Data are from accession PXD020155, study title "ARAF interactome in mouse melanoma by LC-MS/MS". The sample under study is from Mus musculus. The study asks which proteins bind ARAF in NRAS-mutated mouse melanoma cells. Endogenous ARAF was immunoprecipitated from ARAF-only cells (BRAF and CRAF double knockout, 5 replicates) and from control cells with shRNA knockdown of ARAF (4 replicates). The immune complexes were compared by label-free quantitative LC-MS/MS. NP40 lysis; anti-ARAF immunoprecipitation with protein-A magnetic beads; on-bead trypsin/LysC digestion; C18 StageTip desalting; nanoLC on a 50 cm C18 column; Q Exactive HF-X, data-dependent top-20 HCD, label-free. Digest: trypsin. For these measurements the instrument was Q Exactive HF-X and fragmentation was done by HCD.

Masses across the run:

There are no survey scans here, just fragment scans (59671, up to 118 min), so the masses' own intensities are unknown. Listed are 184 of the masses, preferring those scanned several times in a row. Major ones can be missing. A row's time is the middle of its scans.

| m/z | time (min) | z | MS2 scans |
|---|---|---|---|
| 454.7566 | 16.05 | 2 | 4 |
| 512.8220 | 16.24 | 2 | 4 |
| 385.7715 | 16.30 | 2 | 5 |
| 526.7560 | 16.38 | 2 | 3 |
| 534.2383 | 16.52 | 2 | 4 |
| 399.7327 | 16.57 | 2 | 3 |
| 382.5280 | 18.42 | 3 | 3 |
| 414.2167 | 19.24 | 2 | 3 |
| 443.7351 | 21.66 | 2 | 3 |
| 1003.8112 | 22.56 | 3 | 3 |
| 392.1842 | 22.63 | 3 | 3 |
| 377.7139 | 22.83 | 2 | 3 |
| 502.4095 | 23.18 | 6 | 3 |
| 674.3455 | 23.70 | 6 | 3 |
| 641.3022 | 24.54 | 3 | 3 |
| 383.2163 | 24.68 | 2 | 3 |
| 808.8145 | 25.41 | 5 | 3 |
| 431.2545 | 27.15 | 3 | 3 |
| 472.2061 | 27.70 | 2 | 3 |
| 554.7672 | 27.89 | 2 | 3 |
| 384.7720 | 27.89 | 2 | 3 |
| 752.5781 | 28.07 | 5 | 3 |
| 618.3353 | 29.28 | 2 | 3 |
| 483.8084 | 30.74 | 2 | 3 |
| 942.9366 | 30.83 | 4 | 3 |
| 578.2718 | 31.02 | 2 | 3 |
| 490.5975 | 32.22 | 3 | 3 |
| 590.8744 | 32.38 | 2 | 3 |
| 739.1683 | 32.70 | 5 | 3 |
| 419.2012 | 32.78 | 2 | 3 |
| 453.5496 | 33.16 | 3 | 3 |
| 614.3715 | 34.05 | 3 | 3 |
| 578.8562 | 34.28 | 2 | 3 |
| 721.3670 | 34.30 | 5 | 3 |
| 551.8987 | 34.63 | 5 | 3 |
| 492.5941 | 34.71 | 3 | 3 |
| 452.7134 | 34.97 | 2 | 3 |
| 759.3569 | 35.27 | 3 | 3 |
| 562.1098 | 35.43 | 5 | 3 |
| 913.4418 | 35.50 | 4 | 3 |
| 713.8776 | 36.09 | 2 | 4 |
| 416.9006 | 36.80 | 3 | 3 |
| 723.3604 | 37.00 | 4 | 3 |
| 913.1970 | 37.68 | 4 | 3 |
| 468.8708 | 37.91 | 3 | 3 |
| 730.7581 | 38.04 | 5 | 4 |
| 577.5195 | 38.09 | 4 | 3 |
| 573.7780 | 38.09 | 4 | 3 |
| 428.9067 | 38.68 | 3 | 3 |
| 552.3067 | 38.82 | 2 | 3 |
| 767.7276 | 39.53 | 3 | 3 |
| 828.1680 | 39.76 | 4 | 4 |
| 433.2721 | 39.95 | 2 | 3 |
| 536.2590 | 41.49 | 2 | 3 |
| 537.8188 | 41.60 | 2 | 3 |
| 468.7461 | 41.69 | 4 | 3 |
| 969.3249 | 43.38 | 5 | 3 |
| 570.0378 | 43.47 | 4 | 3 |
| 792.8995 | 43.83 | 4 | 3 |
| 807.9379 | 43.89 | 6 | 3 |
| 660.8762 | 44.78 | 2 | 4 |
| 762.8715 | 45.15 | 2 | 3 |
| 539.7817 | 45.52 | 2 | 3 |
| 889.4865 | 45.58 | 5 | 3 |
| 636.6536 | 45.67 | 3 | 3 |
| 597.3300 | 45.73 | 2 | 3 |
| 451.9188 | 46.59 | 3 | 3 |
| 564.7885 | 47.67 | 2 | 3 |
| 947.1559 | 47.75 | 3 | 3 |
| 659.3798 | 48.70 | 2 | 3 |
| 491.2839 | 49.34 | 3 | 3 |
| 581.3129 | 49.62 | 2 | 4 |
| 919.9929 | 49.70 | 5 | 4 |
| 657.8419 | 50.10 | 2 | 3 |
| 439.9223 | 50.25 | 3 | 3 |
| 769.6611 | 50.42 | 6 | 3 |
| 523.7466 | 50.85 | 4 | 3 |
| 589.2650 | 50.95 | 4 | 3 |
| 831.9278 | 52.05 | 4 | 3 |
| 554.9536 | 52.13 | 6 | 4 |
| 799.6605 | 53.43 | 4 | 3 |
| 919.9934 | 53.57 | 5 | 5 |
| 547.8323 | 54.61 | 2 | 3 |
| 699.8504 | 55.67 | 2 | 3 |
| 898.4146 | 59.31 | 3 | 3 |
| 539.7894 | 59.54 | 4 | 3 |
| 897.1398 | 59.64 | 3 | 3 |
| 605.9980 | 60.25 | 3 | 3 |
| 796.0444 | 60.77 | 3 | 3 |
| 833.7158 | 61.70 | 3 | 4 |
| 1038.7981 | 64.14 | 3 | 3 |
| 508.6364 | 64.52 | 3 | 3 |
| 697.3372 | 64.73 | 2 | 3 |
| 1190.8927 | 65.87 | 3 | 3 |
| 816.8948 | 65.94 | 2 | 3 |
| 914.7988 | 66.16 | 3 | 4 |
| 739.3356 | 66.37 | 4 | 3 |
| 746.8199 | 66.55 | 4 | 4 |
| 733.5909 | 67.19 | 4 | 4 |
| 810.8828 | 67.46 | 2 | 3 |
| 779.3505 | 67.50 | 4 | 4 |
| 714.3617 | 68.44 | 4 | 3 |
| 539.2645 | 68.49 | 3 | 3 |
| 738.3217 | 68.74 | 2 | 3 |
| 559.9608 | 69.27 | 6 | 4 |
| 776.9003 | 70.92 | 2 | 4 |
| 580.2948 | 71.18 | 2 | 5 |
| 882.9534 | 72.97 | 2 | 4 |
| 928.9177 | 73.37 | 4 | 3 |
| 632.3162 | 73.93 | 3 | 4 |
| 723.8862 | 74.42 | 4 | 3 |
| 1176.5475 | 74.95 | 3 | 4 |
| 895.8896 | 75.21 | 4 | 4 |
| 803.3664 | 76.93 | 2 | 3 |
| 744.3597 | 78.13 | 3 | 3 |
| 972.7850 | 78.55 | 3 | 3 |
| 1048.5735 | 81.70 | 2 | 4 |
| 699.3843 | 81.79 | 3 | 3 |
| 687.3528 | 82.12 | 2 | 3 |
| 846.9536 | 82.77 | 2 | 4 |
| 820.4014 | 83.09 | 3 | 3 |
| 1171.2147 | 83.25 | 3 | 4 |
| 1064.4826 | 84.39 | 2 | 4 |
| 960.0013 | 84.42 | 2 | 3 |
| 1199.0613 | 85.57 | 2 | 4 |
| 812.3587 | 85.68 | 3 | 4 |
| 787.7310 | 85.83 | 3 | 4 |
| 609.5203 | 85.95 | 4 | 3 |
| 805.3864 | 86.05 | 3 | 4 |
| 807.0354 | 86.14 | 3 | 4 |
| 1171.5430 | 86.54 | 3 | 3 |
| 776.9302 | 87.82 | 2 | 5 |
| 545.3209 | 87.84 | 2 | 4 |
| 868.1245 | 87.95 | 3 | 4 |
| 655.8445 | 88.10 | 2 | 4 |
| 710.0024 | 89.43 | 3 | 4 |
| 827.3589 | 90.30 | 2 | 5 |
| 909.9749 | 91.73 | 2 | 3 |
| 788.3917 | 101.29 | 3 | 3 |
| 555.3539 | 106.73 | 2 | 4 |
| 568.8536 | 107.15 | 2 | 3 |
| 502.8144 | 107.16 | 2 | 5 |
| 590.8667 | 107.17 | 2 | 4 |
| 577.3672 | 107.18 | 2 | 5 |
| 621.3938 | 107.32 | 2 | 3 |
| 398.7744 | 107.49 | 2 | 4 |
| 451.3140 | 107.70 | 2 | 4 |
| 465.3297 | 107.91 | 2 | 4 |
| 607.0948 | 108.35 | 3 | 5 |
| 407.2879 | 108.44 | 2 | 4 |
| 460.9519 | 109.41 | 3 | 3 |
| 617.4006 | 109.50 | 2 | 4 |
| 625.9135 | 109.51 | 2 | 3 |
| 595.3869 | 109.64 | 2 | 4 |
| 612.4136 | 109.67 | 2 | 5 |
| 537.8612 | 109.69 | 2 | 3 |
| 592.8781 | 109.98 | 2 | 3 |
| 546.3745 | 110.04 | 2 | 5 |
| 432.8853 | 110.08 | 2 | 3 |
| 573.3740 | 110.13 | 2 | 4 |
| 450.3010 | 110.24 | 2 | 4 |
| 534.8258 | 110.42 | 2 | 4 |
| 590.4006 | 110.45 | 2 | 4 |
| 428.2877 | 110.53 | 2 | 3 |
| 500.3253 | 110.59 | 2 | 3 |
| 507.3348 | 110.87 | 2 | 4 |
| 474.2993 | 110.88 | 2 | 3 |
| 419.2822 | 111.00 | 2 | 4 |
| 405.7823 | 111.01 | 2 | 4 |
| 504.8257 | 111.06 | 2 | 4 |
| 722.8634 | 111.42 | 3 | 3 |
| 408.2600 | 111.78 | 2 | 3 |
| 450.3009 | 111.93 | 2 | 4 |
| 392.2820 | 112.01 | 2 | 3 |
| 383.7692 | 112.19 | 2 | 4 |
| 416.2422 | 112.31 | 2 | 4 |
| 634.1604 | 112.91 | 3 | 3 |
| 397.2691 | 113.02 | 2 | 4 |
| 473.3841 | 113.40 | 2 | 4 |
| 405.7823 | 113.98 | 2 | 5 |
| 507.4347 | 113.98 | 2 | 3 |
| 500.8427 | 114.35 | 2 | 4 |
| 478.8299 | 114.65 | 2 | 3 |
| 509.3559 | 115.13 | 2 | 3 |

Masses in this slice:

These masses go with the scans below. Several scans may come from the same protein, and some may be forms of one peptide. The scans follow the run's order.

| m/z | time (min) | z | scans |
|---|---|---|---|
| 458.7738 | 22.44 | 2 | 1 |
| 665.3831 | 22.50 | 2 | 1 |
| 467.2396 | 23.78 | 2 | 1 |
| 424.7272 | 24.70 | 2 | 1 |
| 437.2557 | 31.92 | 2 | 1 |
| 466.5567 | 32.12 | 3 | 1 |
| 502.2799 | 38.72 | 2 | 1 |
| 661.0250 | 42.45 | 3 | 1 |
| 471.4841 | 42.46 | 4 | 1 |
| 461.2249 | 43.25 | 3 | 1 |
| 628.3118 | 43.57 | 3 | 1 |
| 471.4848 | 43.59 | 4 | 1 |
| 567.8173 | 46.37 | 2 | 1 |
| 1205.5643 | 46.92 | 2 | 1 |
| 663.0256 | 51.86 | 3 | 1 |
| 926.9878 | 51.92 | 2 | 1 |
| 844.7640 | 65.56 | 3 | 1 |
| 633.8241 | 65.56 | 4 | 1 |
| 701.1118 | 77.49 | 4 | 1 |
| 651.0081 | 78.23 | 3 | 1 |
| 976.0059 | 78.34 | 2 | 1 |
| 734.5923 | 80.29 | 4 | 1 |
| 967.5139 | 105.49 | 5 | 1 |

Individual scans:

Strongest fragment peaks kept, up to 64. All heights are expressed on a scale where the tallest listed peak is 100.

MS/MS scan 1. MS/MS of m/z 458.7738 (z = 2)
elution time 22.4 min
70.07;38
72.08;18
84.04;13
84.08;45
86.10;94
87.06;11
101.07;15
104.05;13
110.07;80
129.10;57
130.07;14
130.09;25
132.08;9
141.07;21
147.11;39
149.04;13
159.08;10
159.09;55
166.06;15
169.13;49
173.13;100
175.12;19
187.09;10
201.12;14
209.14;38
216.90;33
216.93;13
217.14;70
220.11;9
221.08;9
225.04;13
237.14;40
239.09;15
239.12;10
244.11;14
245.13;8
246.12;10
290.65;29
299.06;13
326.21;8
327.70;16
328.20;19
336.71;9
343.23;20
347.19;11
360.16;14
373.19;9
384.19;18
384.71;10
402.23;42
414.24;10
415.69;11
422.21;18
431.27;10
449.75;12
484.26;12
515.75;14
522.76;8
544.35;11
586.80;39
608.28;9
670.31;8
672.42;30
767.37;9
Marked peaks: 147.11 y1 +K, 431.27 y3 +QR, 544.35 y4 +L, 672.42 y5 +Q, 336.71 y5²⁺, 402.23 y6²⁺ +M, 245.13 b2 +IM, 373.19 b3 +Q, 129.10 y1-H2O, 130.09 y1-NH3, 414.24 y3-NH3, 328.20 y5-NH3²⁺, 217.14 a2, 84.04 immonium Q-NH3, 84.08 immonium K-NH3, 86.10 immonium L/I, 101.07 immonium Q, 104.05 immonium M
Peptide: IMQLQRK
Reliability: 95%
Source protein: Unconventional myosin-Va (Myo5a, Q99104)

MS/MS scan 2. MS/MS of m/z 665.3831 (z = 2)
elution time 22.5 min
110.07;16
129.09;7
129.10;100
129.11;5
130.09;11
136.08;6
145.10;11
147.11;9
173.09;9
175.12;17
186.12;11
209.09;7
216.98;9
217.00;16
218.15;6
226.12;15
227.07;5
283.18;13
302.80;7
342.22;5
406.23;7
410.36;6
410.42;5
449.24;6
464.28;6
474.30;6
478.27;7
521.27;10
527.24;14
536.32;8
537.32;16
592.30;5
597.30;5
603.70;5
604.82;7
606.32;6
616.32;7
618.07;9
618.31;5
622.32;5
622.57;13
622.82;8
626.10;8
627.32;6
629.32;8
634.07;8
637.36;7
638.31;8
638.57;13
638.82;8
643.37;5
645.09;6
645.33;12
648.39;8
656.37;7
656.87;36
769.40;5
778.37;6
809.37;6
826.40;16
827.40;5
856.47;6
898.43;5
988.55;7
Marked peaks: 175.12 y1 +R, 474.30 y4 +VVT, 988.55 y9, 186.12 b2 +KG, 342.22 b3 +R, 856.47 b8, 478.27 b9²⁺ +V, 656.37 p-H2O²⁺, 656.87 p-NH3²⁺, 129.11 immonium R
Peptide: KGRSAINEVVTR
Reliability: 90%
Source protein: Large ribosomal subunit protein eL31 (Rpl31, P62900)

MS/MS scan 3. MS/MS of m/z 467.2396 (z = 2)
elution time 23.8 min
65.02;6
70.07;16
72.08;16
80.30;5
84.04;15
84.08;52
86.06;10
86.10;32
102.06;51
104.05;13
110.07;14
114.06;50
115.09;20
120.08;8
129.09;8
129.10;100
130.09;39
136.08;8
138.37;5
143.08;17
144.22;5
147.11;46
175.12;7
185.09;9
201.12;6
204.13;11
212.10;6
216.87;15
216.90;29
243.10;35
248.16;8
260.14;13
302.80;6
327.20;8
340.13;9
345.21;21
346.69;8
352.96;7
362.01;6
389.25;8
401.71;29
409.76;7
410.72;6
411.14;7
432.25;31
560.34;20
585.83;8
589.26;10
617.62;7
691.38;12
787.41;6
Marked peaks: 147.11 y1 +K, 248.16 y2 +T, 345.21 y3 +P, 432.25 y4 +S, 560.34 y5 +K, 691.38 y6 +M, 410.72 y7²⁺ +E, 114.06 b1 +(ac)-A, 243.10 b2 +E, 589.26 b5 +MKS, 129.10 y1-H2O, 130.09 y1-NH3, 327.20 y3-H2O, 401.71 y7-H2O²⁺, 86.06 a1, 70.07 immonium P, 84.04 immonium E-H2O, 84.08 immonium K-NH3, 102.06 immonium E, 104.05 immonium M
Peptide: (ac)-AEMKSPTK
Reliability: 99%
Source protein: Myb-binding protein 1A (Mybbp1a, Q7TPV4)

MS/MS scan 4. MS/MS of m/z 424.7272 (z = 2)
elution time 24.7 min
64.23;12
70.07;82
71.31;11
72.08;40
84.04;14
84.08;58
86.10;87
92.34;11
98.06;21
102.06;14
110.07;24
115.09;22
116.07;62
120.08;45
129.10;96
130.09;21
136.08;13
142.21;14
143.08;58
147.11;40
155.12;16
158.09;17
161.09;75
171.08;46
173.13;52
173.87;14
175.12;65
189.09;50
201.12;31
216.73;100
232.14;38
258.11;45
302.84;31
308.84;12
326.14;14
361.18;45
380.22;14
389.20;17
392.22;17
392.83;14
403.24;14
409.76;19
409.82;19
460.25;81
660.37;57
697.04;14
Marked peaks: 175.12 y1 +R, 232.14 y2 +G, 361.18 y3 +E, 460.25 y4 +V, 660.37 y6 +SL, 189.09 b2 +ST, 389.20 b4 +SL, 158.09 y1-NH3, 171.08 b2-H2O, 258.11 b3-H2O, 161.09 a2, 72.08 immonium V, 84.04 immonium E-H2O, 86.10 immonium L/I, 102.06 immonium E
Peptide: STSLVEGR
Reliability: 99%
Source protein: mRNA decay activator protein ZFP36 (Zfp36, P22893)

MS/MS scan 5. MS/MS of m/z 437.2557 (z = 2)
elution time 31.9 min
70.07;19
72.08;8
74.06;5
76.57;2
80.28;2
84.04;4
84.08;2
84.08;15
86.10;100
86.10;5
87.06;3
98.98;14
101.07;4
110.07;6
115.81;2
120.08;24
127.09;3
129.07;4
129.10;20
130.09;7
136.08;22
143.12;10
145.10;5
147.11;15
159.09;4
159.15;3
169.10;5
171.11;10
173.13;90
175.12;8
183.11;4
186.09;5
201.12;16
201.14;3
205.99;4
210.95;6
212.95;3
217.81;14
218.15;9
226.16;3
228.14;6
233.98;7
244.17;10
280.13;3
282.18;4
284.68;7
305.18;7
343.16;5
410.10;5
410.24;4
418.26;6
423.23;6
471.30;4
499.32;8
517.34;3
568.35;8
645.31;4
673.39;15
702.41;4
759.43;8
Marked peaks: 147.11 y1 +K, 218.15 y2 +A, 418.26 y4 +SL, 228.14 b2 +QV, 129.10 y1-H2O, 130.09 y1-NH3, 201.12 y2-NH3, 101.07 a1, 72.08 immonium V, 84.04 immonium Q-NH3, 84.08 immonium K-NH3, 86.10 immonium L/I
Peptide: QVIDSLAK
Reliability: 85%
Source protein: Olfactory receptor 5H19 (Or5h19, Q8VEX6)

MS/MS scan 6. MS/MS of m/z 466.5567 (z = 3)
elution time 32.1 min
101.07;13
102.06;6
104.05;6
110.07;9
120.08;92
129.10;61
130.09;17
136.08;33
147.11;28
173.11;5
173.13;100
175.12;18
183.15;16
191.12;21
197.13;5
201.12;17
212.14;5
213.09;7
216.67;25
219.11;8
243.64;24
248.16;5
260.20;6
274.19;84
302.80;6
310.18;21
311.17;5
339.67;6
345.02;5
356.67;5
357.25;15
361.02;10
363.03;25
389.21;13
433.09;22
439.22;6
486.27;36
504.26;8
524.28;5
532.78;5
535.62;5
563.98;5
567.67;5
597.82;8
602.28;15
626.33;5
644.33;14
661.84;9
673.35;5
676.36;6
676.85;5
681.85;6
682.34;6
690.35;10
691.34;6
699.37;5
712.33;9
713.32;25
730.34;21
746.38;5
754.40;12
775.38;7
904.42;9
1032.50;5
Marked peaks: 175.12 y1 +R, 274.19 y2 +V, 389.21 y3 +D, 486.27 y4 +P, 243.64 y4²⁺, 644.33 y6 +GT, 775.38 y7 +M, 904.42 y8 +E, 219.11 b2 +FA, 626.33 y6-H2O, 191.12 a2, 102.06 immonium E, 104.05 immonium M, 120.08 immonium F
Peptide: FAM(ox)KEMGTPDVR
Reliability: 98%
Source protein: Large ribosomal subunit protein eL31 (Rpl31, P62900)

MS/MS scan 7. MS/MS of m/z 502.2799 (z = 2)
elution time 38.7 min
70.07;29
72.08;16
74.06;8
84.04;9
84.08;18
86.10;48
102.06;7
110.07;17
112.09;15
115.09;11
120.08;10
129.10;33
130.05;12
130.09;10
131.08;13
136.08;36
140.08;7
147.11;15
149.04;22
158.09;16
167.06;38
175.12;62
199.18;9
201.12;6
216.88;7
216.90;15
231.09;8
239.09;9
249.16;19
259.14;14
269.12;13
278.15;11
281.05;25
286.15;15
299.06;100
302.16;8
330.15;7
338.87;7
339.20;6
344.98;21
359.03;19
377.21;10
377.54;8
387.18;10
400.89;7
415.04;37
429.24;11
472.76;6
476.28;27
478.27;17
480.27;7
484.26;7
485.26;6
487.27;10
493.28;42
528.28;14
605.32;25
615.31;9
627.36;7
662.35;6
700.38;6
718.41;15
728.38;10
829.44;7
Marked peaks: 175.12 y1 +R, 476.28 y4 +SLT, 605.32 y5 +E, 718.41 y6 +I, 130.05 b1 +(ac)-S, 286.15 b2 +R, 528.28 b4 +IE, 615.31 b5 +S, 728.38 b6 +L, 829.44 b7 +T, 158.09 y1-NH3, 259.14 y2-NH3, 429.24 y7-NH3²⁺, 269.12 b2-NH3, 102.06 a1, 493.28 p-H2O²⁺, 74.06 immonium T, 84.04 immonium E-H2O, 86.10 immonium L/I, 112.09 immonium R-NH3
Peptide: (ac)-SRIESLTR
Reliability: 99%
Source protein: Rho guanine nucleotide exchange factor 2 (Arhgef2, Q60875)

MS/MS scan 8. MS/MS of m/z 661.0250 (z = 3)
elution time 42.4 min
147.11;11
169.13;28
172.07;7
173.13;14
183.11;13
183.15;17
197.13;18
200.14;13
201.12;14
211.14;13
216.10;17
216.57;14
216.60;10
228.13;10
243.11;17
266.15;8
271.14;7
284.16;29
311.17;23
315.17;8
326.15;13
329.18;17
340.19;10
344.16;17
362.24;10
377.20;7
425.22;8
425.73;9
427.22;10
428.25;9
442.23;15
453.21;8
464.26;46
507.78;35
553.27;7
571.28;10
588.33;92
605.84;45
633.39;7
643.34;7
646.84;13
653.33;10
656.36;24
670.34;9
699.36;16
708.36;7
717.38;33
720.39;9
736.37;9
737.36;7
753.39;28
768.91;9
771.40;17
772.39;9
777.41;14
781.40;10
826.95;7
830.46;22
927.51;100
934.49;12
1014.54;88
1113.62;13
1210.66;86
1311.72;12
Marked peaks: 147.11 y1 +K, 362.24 y3 +SK, 588.33 y5 +PE, 717.38 y6 +E, 830.46 y7 +I, 927.51 y8 +P, 464.26 y8²⁺, 1014.54 y9 +S, 507.78 y9²⁺, 1113.62 y10 +V, 1210.66 y11 +P, 605.84 y11²⁺, 1311.72 y12 +T, 656.36 y12²⁺, 720.39 y14²⁺ +GA, 777.41 y15²⁺ +N, 826.95 y16²⁺ +V, 934.49 y18²⁺ +SQ, 201.12 b2 +LS, 329.18 b3 +Q, 428.25 b4 +V, 670.34 b7 +NGA, 771.40 b8 +T, 699.36 y6-H2O, 183.11 b2-H2O, 311.17 b3-H2O, 653.33 b7-NH3, 753.39 b8-H2O, 173.13 a2, 169.13 int. PV-CO, 172.07 int. NG, 183.15 int. PI-CO, 197.13 int. PV, 200.14 int. QV-CO, 211.14 int. PI, 216.10 int. SQ, 228.13 int. QV, 243.11 int. NGA, 266.15 int. PVS-H2O, 271.14 int. VNG, 284.16 int. PVS, 315.17 int. SQV, 340.19 int. PIE, 344.16 int. NGAT, 427.22 int. SPIE, 442.23 int. PESK
Peptide: LSQVNGATPVSPIEPESKK
Reliability: 99%
Source protein: Myb-binding protein 1A (Mybbp1a, Q7TPV4)

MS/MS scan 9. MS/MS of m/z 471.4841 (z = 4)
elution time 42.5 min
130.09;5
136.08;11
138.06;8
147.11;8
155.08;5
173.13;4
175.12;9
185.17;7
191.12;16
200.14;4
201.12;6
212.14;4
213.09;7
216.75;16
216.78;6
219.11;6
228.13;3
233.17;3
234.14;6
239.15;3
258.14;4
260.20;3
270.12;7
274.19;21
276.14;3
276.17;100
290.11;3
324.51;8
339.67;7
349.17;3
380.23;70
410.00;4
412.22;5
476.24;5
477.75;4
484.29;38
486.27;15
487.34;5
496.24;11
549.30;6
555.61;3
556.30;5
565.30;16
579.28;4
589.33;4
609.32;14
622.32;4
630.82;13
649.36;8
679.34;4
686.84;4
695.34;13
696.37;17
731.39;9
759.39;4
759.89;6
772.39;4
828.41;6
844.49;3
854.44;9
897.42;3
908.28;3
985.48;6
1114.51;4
Compared with scan 6, the neutral mass is about 485.26 Da heavier. Shared peaks include that scan's b2 and y1. Shifted by that mass, divided by the ion's charge: scan 6's y4²⁺ to 486.27 (y8²⁺ here).
Marked peaks: 175.12 y1 +R, 276.17 y2 +T, 380.23 y6²⁺, 486.27 y8²⁺ +PD, 324.51 y8³⁺, 565.30 y10²⁺ +GT, 630.82 y11²⁺ +M, 695.34 y12²⁺ +E, 759.39 y13²⁺ +K, 555.61 y14³⁺ +M(ox), 579.28 y15³⁺ +A, 219.11 b2 +FA, 477.75 y8-NH3²⁺, 556.30 y10-H2O²⁺, 476.24 b4-H2O, 191.12 a2, 213.09 int. PD, 276.14 int. M(ox)K, 484.29 int. DVRI, 696.37 int. PDVRID, 759.89 y13²⁺+i
Peptide: FAM(ox)KEMGTPDVRIDTR
Reliability: 99%
Source protein: Large ribosomal subunit protein eL31 (Rpl31, P62900)

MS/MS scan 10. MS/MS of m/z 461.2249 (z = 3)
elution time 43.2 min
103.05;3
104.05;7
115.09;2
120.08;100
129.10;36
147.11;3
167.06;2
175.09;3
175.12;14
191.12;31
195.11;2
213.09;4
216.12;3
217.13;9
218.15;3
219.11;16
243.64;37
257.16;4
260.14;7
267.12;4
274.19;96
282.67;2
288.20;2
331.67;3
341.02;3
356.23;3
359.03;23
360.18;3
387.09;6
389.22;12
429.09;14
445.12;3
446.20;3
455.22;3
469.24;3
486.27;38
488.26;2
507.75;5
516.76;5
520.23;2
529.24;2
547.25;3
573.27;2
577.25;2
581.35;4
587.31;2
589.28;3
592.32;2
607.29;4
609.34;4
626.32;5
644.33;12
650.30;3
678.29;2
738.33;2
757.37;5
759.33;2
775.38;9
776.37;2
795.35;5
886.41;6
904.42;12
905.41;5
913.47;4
Relative to scan 6, this peptide measures about 16.00 Da lighter. Recurring here: that scan's y1, y2, y3, y4, y4²⁺, y6, y7 and y8.
Marked peaks: 175.12 y1 +R, 274.19 y2 +V, 389.22 y3 +D, 195.11 y3²⁺, 486.27 y4 +P, 243.64 y4²⁺, 587.31 y5 +T, 644.33 y6 +G, 775.38 y7 +M, 904.42 y8 +E, 516.76 y9²⁺ +K, 219.11 b2 +FA, 607.29 b5 +MKE, 738.33 b6 +M, 795.35 b7 +G, 257.16 y2-NH3, 469.24 y4-NH3, 626.32 y6-H2O, 757.37 y7-H2O, 886.41 y8-H2O, 507.75 y9-H2O²⁺, 573.27 y10-H2O²⁺, 589.28 b5-H2O, 191.12 a2, 455.22 p-H2O³⁺, 213.09 int. PD, 260.14 int. MK, 446.20 int. KEMG, 520.23 int. MKEM, 104.05 immonium M, 120.08 immonium F
Peptide: FAMKEMGTPDVR
Reliability: 99%
Source protein: Large ribosomal subunit protein eL31 (Rpl31, P62900)

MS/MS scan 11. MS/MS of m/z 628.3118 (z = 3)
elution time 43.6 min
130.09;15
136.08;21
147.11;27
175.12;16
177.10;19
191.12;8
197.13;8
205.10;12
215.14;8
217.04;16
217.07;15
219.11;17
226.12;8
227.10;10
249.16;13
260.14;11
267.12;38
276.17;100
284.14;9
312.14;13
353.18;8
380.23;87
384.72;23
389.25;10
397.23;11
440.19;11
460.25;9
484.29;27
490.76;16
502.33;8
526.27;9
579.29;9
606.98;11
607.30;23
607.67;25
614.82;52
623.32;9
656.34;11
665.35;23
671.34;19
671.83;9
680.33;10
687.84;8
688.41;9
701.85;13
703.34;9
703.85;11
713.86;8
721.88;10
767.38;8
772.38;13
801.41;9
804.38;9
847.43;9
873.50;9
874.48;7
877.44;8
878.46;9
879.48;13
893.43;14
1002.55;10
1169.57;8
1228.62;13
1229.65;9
The same neutral mass as scan 9, in a different charge state. A modification may sit on another residue here, which would move the fragments between the two sites. The peaks in common include scan 9's b2, y1, y2 and y6²⁺.
Marked peaks: 175.12 y1 +R, 276.17 y2 +T, 380.23 y6²⁺, 874.48 y7 +D, 703.34 y12²⁺, 219.11 b2 +FA, 804.38 b14²⁺, 671.34 y12-CH4SO²⁺, 191.12 a2, 606.98 p-CH4SO³⁺, 484.29 int. DVRI, 703.85 y12²⁺+i
Peptide: FAMKEM(ox)GTPDVRIDTR
Reliability: 98%
Source protein: Large ribosomal subunit protein eL31 (Rpl31, P62900)

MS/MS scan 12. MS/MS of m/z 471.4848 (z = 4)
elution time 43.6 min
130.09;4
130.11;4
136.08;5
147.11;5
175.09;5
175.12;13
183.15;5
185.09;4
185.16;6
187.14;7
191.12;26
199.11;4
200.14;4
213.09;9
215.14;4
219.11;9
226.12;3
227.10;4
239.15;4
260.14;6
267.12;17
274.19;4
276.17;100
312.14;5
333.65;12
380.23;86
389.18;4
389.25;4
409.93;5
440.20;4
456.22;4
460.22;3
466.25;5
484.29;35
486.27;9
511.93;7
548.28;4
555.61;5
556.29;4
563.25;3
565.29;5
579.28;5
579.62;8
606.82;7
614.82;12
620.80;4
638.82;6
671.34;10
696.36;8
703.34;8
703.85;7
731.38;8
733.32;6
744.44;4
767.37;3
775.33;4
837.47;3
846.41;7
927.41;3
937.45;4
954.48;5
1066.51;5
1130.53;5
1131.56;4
The same precursor as scan 9. A modification may sit on another residue here, which would move the fragments between the two sites. Shared peaks include scan 9's b2, y1, y2, y6²⁺, y8²⁺, y10²⁺, y14³⁺ and y15³⁺.
Marked peaks: 175.12 y1 +R, 276.17 y2 +T, 380.23 y6²⁺, 486.27 y8²⁺ +PD, 565.29 y10²⁺ +GT, 638.82 y11²⁺ +M(ox), 703.34 y12²⁺ +E, 511.93 y13³⁺ +K, 555.61 y14³⁺ +M, 579.28 y15³⁺ +A, 219.11 b2 +FA, 606.82 y11-CH4SO²⁺, 671.34 y12-CH4SO²⁺, 191.12 a2, 185.09 int. PD-CO, 199.11 int. TP, 213.09 int. PD, 260.14 int. MK, 389.18 int. MKE, 460.22 int. AMKE, 484.29 int. DVRI, 696.36 int. PDVRID, 579.62 y15³⁺+i
Peptide: FAMKEM(ox)GTPDVRIDTR
Reliability: 99%
Source protein: Large ribosomal subunit protein eL31 (Rpl31, P62900)

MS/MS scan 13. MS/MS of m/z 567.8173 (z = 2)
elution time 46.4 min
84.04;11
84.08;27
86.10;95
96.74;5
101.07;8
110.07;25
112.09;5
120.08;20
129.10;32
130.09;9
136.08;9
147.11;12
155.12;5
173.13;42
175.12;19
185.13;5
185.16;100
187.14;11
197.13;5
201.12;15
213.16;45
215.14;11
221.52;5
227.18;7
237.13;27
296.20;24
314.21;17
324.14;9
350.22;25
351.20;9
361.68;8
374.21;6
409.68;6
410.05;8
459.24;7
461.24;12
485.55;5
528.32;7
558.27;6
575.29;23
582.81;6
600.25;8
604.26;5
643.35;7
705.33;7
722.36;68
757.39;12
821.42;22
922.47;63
Marked peaks: 175.12 y1 +R, 374.21 y3 +AQ, 461.24 y4 +S, 575.29 y5 +N, 722.36 y6 +F, 361.68 y6²⁺, 821.42 y7 +V, 922.47 y8 +T, 213.16 b2 +VI, 314.21 b3 +T, 558.27 y5-NH3, 705.33 y6-NH3, 296.20 b3-H2O, 185.16 a2, 173.13 int. TV-CO, 187.14 int. IT-CO, 197.13 int. IT-H2O, 201.12 int. TV, 215.14 int. IT, 84.04 immonium Q-NH3, 86.10 immonium L/I, 101.07 immonium Q, 112.09 immonium R-NH3, 120.08 immonium F
Peptide: VITVFNSAQR
Reliability: 99%
Source protein: Myotubularin-related protein 13 (Sbf2, E9PXF8)

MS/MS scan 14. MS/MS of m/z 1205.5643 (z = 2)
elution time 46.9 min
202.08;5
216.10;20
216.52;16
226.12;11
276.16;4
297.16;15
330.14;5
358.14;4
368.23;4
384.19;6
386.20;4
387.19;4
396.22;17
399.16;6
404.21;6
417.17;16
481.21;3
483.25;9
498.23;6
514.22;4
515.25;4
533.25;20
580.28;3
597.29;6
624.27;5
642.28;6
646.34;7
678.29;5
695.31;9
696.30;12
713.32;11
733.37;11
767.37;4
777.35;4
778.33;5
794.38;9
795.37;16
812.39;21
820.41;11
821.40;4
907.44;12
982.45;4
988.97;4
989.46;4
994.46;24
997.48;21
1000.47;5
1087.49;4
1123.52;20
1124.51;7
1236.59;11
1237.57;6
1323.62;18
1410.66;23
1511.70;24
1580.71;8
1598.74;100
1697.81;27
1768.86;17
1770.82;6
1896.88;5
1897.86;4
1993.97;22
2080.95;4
Marked peaks: 276.16 y2 +EK, 404.21 y3 +Q, 533.25 y4 +E, 646.34 y5 +I, 733.37 y6 +S, 820.41 y7 +S, 907.44 y8 +S, 994.46 y9 +S, 1123.52 y10 +E, 1236.59 y11 +L, 1323.62 y12 +S, 1410.66 y13 +S, 1511.70 y14 +T, 1598.74 y15 +S, 1697.81 y16 +V, 1768.86 y17 +A, 1896.88 y18 +Q, 1993.97 y19 +P, 997.48 y19²⁺, 2080.95 y20 +S, 216.10 b2 +SQ, 330.14 b3 +N, 417.17 b4 +S, 514.22 b5 +P, 642.28 b6 +Q, 713.32 b7 +A, 812.39 b8 +V, 1000.47 b10 +ST, 1087.49 b11 +S, 386.20 y3-H2O, 387.19 y3-NH3, 515.25 y4-H2O, 1580.71 y15-H2O, 988.97 y19-NH3²⁺, 399.16 b4-H2O, 624.27 b6-H2O, 695.31 b7-H2O, 696.30 b7-NH3, 794.38 b8-H2O, 795.37 b8-NH3, 982.45 b10-H2O, 202.08 int. NS, 226.12 int. PQ, 297.16 int. PQA, 384.19 int. SPQA, 396.22 int. PQAV, 483.25 int. PQAVS
Peptide: SQNSPQAVSTSSLESSSSIEQEK
Reliability: 99%
Source protein: Myotubularin-related protein 13 (Sbf2, E9PXF8)

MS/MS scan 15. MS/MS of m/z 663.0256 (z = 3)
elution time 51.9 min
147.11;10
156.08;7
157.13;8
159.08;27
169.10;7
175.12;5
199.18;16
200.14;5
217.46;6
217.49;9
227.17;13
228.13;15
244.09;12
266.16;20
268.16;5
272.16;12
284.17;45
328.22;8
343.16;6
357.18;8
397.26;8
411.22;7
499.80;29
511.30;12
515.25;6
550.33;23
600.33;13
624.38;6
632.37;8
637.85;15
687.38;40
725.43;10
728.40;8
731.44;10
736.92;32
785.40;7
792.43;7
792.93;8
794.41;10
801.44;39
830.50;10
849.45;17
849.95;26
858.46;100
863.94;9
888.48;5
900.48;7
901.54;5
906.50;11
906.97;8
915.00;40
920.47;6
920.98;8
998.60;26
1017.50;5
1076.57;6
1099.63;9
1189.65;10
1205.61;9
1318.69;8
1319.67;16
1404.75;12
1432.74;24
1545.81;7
Marked peaks: 147.11 y1 +K, 284.17 y2 +H, 397.26 y3 +I, 511.30 y4 +N, 624.38 y5 +I, 725.43 y6 +T, 888.48 y7 +Y, 637.85 y10²⁺ +TRE, 687.38 y11²⁺ +V, 736.92 y12²⁺ +V, 801.44 y13²⁺ +E, 858.46 y14²⁺ +N, 915.00 y15²⁺ +I, 159.08 b2 +SA, 272.16 b3 +I, 515.25 b5 +NE, 920.98 b16²⁺, 266.16 y2-H2O, 728.40 y12-NH3²⁺, 792.43 y13-H2O²⁺, 792.93 y13-NH3²⁺, 849.45 y14-H2O²⁺, 849.95 y14-NH3²⁺, 906.50 y15-NH3²⁺, 200.14 int. IN-CO, 228.13 int. IN, 244.09 int. NE, 343.16 int. NEV, 357.18 int. INE
Peptide: SAINEVVTREYTINIHK
Reliability: 99%
Source protein: Large ribosomal subunit protein eL31 (Rpl31, P62900)

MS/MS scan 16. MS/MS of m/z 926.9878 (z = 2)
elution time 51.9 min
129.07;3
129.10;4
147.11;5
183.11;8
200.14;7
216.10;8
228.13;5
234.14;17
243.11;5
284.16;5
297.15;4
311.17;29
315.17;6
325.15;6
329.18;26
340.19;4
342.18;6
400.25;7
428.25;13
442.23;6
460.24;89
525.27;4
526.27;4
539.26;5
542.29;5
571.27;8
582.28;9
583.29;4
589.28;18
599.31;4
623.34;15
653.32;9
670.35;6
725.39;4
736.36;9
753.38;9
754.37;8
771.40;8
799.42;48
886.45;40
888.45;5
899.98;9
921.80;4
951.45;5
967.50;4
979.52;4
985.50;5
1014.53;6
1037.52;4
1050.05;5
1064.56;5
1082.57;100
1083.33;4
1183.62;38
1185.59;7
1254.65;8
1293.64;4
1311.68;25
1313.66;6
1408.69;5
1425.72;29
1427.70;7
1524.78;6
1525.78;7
Compared with scan 8, this peptide measures about 128.09 Da lighter. The peaks in common include scan 8's b3, b4, b7, b8 and y1. Shifted by that mass: scan 8's y3 to 234.14 (y2 here), y5 to 460.24 (y4 here), y6 to 589.28 (y5 here), y8 to 799.42 (y7 here), y9 to 886.45 (y8 here).
Marked peaks: 147.11 y1 +K, 234.14 y2 +S, 460.24 y4 +PE, 589.28 y5 +E, 799.42 y7 +PI, 886.45 y8 +S, 1082.57 y10 +PV, 1183.62 y11 +T, 1254.65 y12 +A, 1311.68 y13 +G, 1425.72 y14 +N, 1524.78 y15 +V, 329.18 b3 +LSQ, 428.25 b4 +V, 542.29 b5 +N, 599.31 b6 +G, 670.35 b7 +A, 771.40 b8 +T, 129.10 y1-H2O, 442.23 y4-H2O, 571.27 y5-H2O, 1064.56 y10-H2O, 1408.69 y14-NH3, 183.11 b2-H2O, 311.17 b3-H2O, 525.27 b5-NH3, 582.28 b6-NH3, 653.32 b7-NH3, 753.38 b8-H2O, 754.37 b8-NH3, 1037.52 b11-NH3, 400.25 a4, 129.07 int. GA, 200.14 int. QV-CO, 216.10 int. SQ, 228.13 int. QV, 243.11 int. NGA, 284.16 int. PVS, 297.15 int. SQV-H2O, 315.17 int. SQV, 340.19 int. PIE, 342.18 int. QVN, 623.34 int. PVSPIE, 1525.78 y15+i
Peptide: LSQVNGATPVSPIEPESK
Reliability: 99%
Source protein: Myb-binding protein 1A (Mybbp1a, Q7TPV4)

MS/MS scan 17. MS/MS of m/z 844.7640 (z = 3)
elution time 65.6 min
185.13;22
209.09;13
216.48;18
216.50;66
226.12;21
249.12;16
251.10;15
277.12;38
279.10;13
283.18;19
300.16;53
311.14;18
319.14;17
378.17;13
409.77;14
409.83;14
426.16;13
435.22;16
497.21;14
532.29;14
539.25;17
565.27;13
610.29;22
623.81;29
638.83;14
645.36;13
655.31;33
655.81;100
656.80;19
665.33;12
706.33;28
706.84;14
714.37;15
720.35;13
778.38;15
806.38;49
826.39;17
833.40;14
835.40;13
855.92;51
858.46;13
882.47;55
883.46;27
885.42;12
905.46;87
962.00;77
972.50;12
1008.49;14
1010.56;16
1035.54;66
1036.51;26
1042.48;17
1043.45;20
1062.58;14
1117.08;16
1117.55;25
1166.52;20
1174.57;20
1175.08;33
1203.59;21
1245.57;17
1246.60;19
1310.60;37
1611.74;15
Marked peaks: 714.37 y8, 882.47 y10 +PA, 1010.56 y11 +K, 638.83 y13²⁺ +HE, 806.38 y16²⁺ +GYD, 855.92 y17²⁺ +V, 905.46 y18²⁺ +V, 962.00 y19²⁺ +I, 1035.54 y20²⁺ +F, 1174.57 y22²⁺ +DY, 185.13 b2 +LA, 300.16 b3 +D, 610.29 b5 +YF, 226.12 int. PAG, 426.16 int. DYF, 539.25 int. DYFI, 1175.08 y22²⁺+i
Peptide: LADYFIVVGYDHEKPAGPGEGLGK
Reliability: 90%
Source protein: Myotubularin-related protein 13 (Sbf2, E9PXF8)

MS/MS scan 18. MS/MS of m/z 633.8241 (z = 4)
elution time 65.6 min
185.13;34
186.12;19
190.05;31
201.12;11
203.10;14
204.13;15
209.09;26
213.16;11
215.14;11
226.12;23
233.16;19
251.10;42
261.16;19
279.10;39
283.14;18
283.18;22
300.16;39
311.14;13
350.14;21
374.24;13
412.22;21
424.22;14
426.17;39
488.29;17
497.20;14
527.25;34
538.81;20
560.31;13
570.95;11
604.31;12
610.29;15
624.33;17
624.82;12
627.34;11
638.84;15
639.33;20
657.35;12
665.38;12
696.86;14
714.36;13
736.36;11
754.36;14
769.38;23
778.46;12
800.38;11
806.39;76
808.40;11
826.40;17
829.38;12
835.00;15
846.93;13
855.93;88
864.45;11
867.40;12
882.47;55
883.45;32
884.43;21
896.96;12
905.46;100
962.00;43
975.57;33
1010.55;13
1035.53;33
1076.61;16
Same neutral mass as scan 17, in a different charge state and at about the same time. Shared peaks include that scan's y10, y11, y13²⁺, y16²⁺, y17²⁺, y18²⁺, y19²⁺ and y20²⁺.
Marked peaks: 204.13 y2 +GK, 374.24 y4 +GL, 560.31 y6 +GE, 657.35 y7 +P, 882.47 y10 +PAG, 1010.55 y11 +K, 638.84 y13²⁺ +HE, 806.39 y16²⁺ +GYD, 855.93 y17²⁺ +V, 570.95 y17³⁺, 905.46 y18²⁺ +V, 962.00 y19²⁺ +I, 1035.53 y20²⁺ +F, 185.13 b2 +LA, 300.16 b3 +D, 610.29 b5 +YF, 186.12 y2-H2O, 639.33 y7-H2O, 864.45 y10-H2O, 769.38 y15-NH3²⁺, 846.93 y17-H2O²⁺, 896.96 y18-NH3²⁺, 213.16 int. IV, 226.12 int. PAG, 233.16 int. FI-CO, 251.10 int. DY-CO, 261.16 int. FI, 279.10 int. DY, 283.14 int. AGPG, 311.14 int. YF, 350.14 int. ADY, 424.22 int. YFI, 426.17 int. DYF, 497.20 int. ADYF
Peptide: LADYFIVVGYDHEKPAGPGEGLGK
Reliability: 99%
Source protein: Myotubularin-related protein 13 (Sbf2, E9PXF8)

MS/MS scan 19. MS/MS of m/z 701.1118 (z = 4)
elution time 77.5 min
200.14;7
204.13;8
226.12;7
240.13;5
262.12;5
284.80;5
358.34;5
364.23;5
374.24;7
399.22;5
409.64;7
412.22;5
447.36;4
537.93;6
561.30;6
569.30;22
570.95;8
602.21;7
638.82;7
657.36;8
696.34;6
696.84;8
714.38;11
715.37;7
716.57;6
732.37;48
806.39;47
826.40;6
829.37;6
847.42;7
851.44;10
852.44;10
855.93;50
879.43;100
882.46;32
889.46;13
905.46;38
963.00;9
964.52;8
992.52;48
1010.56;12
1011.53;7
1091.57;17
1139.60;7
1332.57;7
Compared with scan 17, this peptide measures about 269.15 Da heavier. Shared peaks include that scan's y8, y10, y11, y13²⁺, y16²⁺, y17²⁺ and y18²⁺. Shifted by that mass: that scan's b3 to 569.30 (b5 here), b5 to 879.43 (b7 here).
Marked peaks: 204.13 y2 +GK, 374.24 y4 +GL, 657.36 y7 +PGE, 714.38 y8 +G, 882.46 y10 +PA, 1010.56 y11 +K, 1139.60 y12 +E, 638.82 y13²⁺ +H, 696.34 y14²⁺ +D, 806.39 y16²⁺ +GY, 537.93 y16³⁺, 855.93 y17²⁺ +V, 570.95 y17³⁺, 905.46 y18²⁺ +V, 569.30 b5, 732.37 b6 +Y, 879.43 b7 +F, 992.52 b8 +I, 1091.57 b9 +V, 561.30 y12-H2O²⁺, 847.42 y17-NH3²⁺, 851.44 a7, 964.52 a8, 226.12 int. PAG, 696.84 y14²⁺+i, 852.44 a7+i
Peptide: (ac)-ARLADYFIVVGYDHEKPAGPGEGLGK
Reliability: 99%
Source protein: Myotubularin-related protein 13 (Sbf2, E9PXF8)

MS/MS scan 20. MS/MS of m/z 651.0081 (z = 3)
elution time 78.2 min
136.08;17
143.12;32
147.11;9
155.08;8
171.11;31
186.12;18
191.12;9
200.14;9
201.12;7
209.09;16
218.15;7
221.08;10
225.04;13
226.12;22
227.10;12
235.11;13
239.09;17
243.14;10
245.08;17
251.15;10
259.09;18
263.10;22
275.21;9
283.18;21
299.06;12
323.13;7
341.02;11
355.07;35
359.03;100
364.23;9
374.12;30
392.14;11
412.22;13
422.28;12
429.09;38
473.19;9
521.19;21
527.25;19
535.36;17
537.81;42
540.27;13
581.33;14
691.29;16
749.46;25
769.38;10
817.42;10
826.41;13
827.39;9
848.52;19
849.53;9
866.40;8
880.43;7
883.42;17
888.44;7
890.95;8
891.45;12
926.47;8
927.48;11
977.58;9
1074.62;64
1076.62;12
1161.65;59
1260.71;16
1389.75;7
Marked peaks: 147.11 y1 +K, 275.21 y2 +K, 422.28 y3 +F, 535.36 y4 +I, 749.46 y6 +VD, 848.52 y7 +V, 977.58 y8 +E, 1074.62 y9 +P, 537.81 y9²⁺, 1161.65 y10 +S, 581.33 y10²⁺, 1260.71 y11 +V, 1389.75 y12 +E, 817.42 y14²⁺ +DE, 890.95 y15²⁺ +F, 926.47 y16²⁺ +A, 171.11 b2 +VA, 691.29 b6, 143.12 a2, 374.12 int. DEE, 392.14 int. FDE, 473.19 int. DEEV, 521.19 int. FDEE, 540.27 int. PEVVD, 891.45 y15²⁺+i
Peptide: VAFDEEVSPEVVDIFKK
Reliability: 99%
Source protein: Myotubularin-related protein 13 (Sbf2, E9PXF8)

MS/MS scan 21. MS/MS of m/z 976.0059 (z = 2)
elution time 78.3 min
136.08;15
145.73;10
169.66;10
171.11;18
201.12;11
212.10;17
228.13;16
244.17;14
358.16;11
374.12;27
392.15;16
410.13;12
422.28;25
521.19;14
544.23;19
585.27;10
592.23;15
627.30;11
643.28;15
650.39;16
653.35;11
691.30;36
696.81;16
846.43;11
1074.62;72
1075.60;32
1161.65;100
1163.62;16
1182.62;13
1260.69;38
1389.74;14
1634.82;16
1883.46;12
The same neutral mass as scan 20, in a different charge state and at about the same time. The peaks in common include that scan's b2, b6, y3, y9 and y10.
Marked peaks: 422.28 y3 +FKK, 650.39 y5 +DI, 1074.62 y9, 1161.65 y10 +S, 171.11 b2 +VA, 691.30 b6, 358.16 int. EEV, 374.12 int. DEE, 392.15 int. FDE, 521.19 int. FDEE, 653.35 int. PEVVDI
Peptide: VAFDEEVSPEVVDIFKK
Reliability: 90%
Source protein: Myotubularin-related protein 13 (Sbf2, E9PXF8)

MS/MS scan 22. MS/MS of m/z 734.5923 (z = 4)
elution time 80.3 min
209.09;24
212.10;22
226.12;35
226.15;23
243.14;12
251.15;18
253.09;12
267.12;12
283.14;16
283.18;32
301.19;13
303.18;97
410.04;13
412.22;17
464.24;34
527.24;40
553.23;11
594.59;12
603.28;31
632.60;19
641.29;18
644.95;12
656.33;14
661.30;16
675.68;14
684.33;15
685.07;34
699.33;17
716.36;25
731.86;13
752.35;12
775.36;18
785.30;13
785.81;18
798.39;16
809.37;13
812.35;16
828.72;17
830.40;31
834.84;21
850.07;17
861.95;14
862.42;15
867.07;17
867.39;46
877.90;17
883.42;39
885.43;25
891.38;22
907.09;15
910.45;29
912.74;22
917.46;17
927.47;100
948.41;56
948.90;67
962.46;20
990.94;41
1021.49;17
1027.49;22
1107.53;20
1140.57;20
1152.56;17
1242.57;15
Marked peaks: no ion series assigned
Peptide: unidentified

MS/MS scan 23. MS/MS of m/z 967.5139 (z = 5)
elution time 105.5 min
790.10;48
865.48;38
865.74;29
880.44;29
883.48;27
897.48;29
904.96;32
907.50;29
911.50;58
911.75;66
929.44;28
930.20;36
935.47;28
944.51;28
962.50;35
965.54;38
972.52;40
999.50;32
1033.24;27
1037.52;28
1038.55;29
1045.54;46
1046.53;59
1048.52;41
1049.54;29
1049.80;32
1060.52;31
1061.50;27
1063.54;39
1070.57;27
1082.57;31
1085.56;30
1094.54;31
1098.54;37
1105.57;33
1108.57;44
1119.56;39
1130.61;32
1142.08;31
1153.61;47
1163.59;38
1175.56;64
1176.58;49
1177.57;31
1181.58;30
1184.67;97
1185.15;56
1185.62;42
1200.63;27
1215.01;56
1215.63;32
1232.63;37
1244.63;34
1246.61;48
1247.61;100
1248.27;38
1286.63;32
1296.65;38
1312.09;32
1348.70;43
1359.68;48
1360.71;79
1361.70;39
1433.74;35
Marked peaks: no ion series assigned
Peptide: no reliable match

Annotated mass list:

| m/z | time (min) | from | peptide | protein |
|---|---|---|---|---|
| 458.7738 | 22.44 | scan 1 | IMQLQRK | Myo5a |
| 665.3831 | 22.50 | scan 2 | KGRSAINEVVTR | Rpl31 |
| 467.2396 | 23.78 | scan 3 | (ac)-AEMKSPTK | Mybbp1a |
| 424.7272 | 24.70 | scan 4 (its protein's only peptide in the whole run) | STSLVEGR | Zfp36 (rests on one peptide) |
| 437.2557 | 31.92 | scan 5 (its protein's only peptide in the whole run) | QVIDSLAK | Or5h19 (rests on one peptide) |
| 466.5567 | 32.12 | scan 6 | FAM(ox)KEMGTPDVR | Rpl31 |
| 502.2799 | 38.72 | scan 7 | (ac)-SRIESLTR | Arhgef2 |
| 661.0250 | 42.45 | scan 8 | LSQVNGATPVSPIEPESKK | Mybbp1a |
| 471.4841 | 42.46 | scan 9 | FAM(ox)KEMGTPDVRIDTR | Rpl31 |
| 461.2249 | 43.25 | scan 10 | FAMKEMGTPDVR | Rpl31 |
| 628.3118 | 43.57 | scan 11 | FAMKEM(ox)GTPDVRIDTR | Rpl31 |
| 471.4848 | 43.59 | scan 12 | FAMKEM(ox)GTPDVRIDTR | Rpl31 |
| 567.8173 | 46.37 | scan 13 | VITVFNSAQR | Sbf2 |
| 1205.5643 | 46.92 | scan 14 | SQNSPQAVSTSSLESSSSIEQEK | Sbf2 |
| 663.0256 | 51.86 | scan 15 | SAINEVVTREYTINIHK | Rpl31 |
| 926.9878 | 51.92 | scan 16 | LSQVNGATPVSPIEPESK | Mybbp1a |
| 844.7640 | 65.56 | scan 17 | LADYFIVVGYDHEKPAGPGEGLGK | Sbf2 |
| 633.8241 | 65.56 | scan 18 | LADYFIVVGYDHEKPAGPGEGLGK | Sbf2 |
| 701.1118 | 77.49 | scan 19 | (ac)-ARLADYFIVVGYDHEKPAGPGEGLGK | Sbf2 |
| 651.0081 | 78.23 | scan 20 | VAFDEEVSPEVVDIFKK | Sbf2 |
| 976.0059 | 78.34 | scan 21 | VAFDEEVSPEVVDIFKK | Sbf2 |
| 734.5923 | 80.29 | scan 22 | no label | - |
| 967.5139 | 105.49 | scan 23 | no label | - |

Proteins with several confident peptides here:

- Scans 2, 6, 9, 10, 11, 12 and 15: 4 peptides of Large ribosomal subunit protein eL31 (Rpl31, P62900). These scans cover residues 12-31 and 52-67 of its 125 residues.
- Scans 3, 8 and 16: 3 peptides of Myb-binding protein 1A (Mybbp1a, Q7TPV4). These scans cover residues 2-9 and 1270-1288 of its 1344 residues.
- Scans 13, 14, 17, 18, 19, 20 and 21: 5 peptides of Myotubularin-related protein 13 (Sbf2, E9PXF8). These scans cover residues 2-27, 540-549, 980-996 and 1209-1231 of its 1872 residues.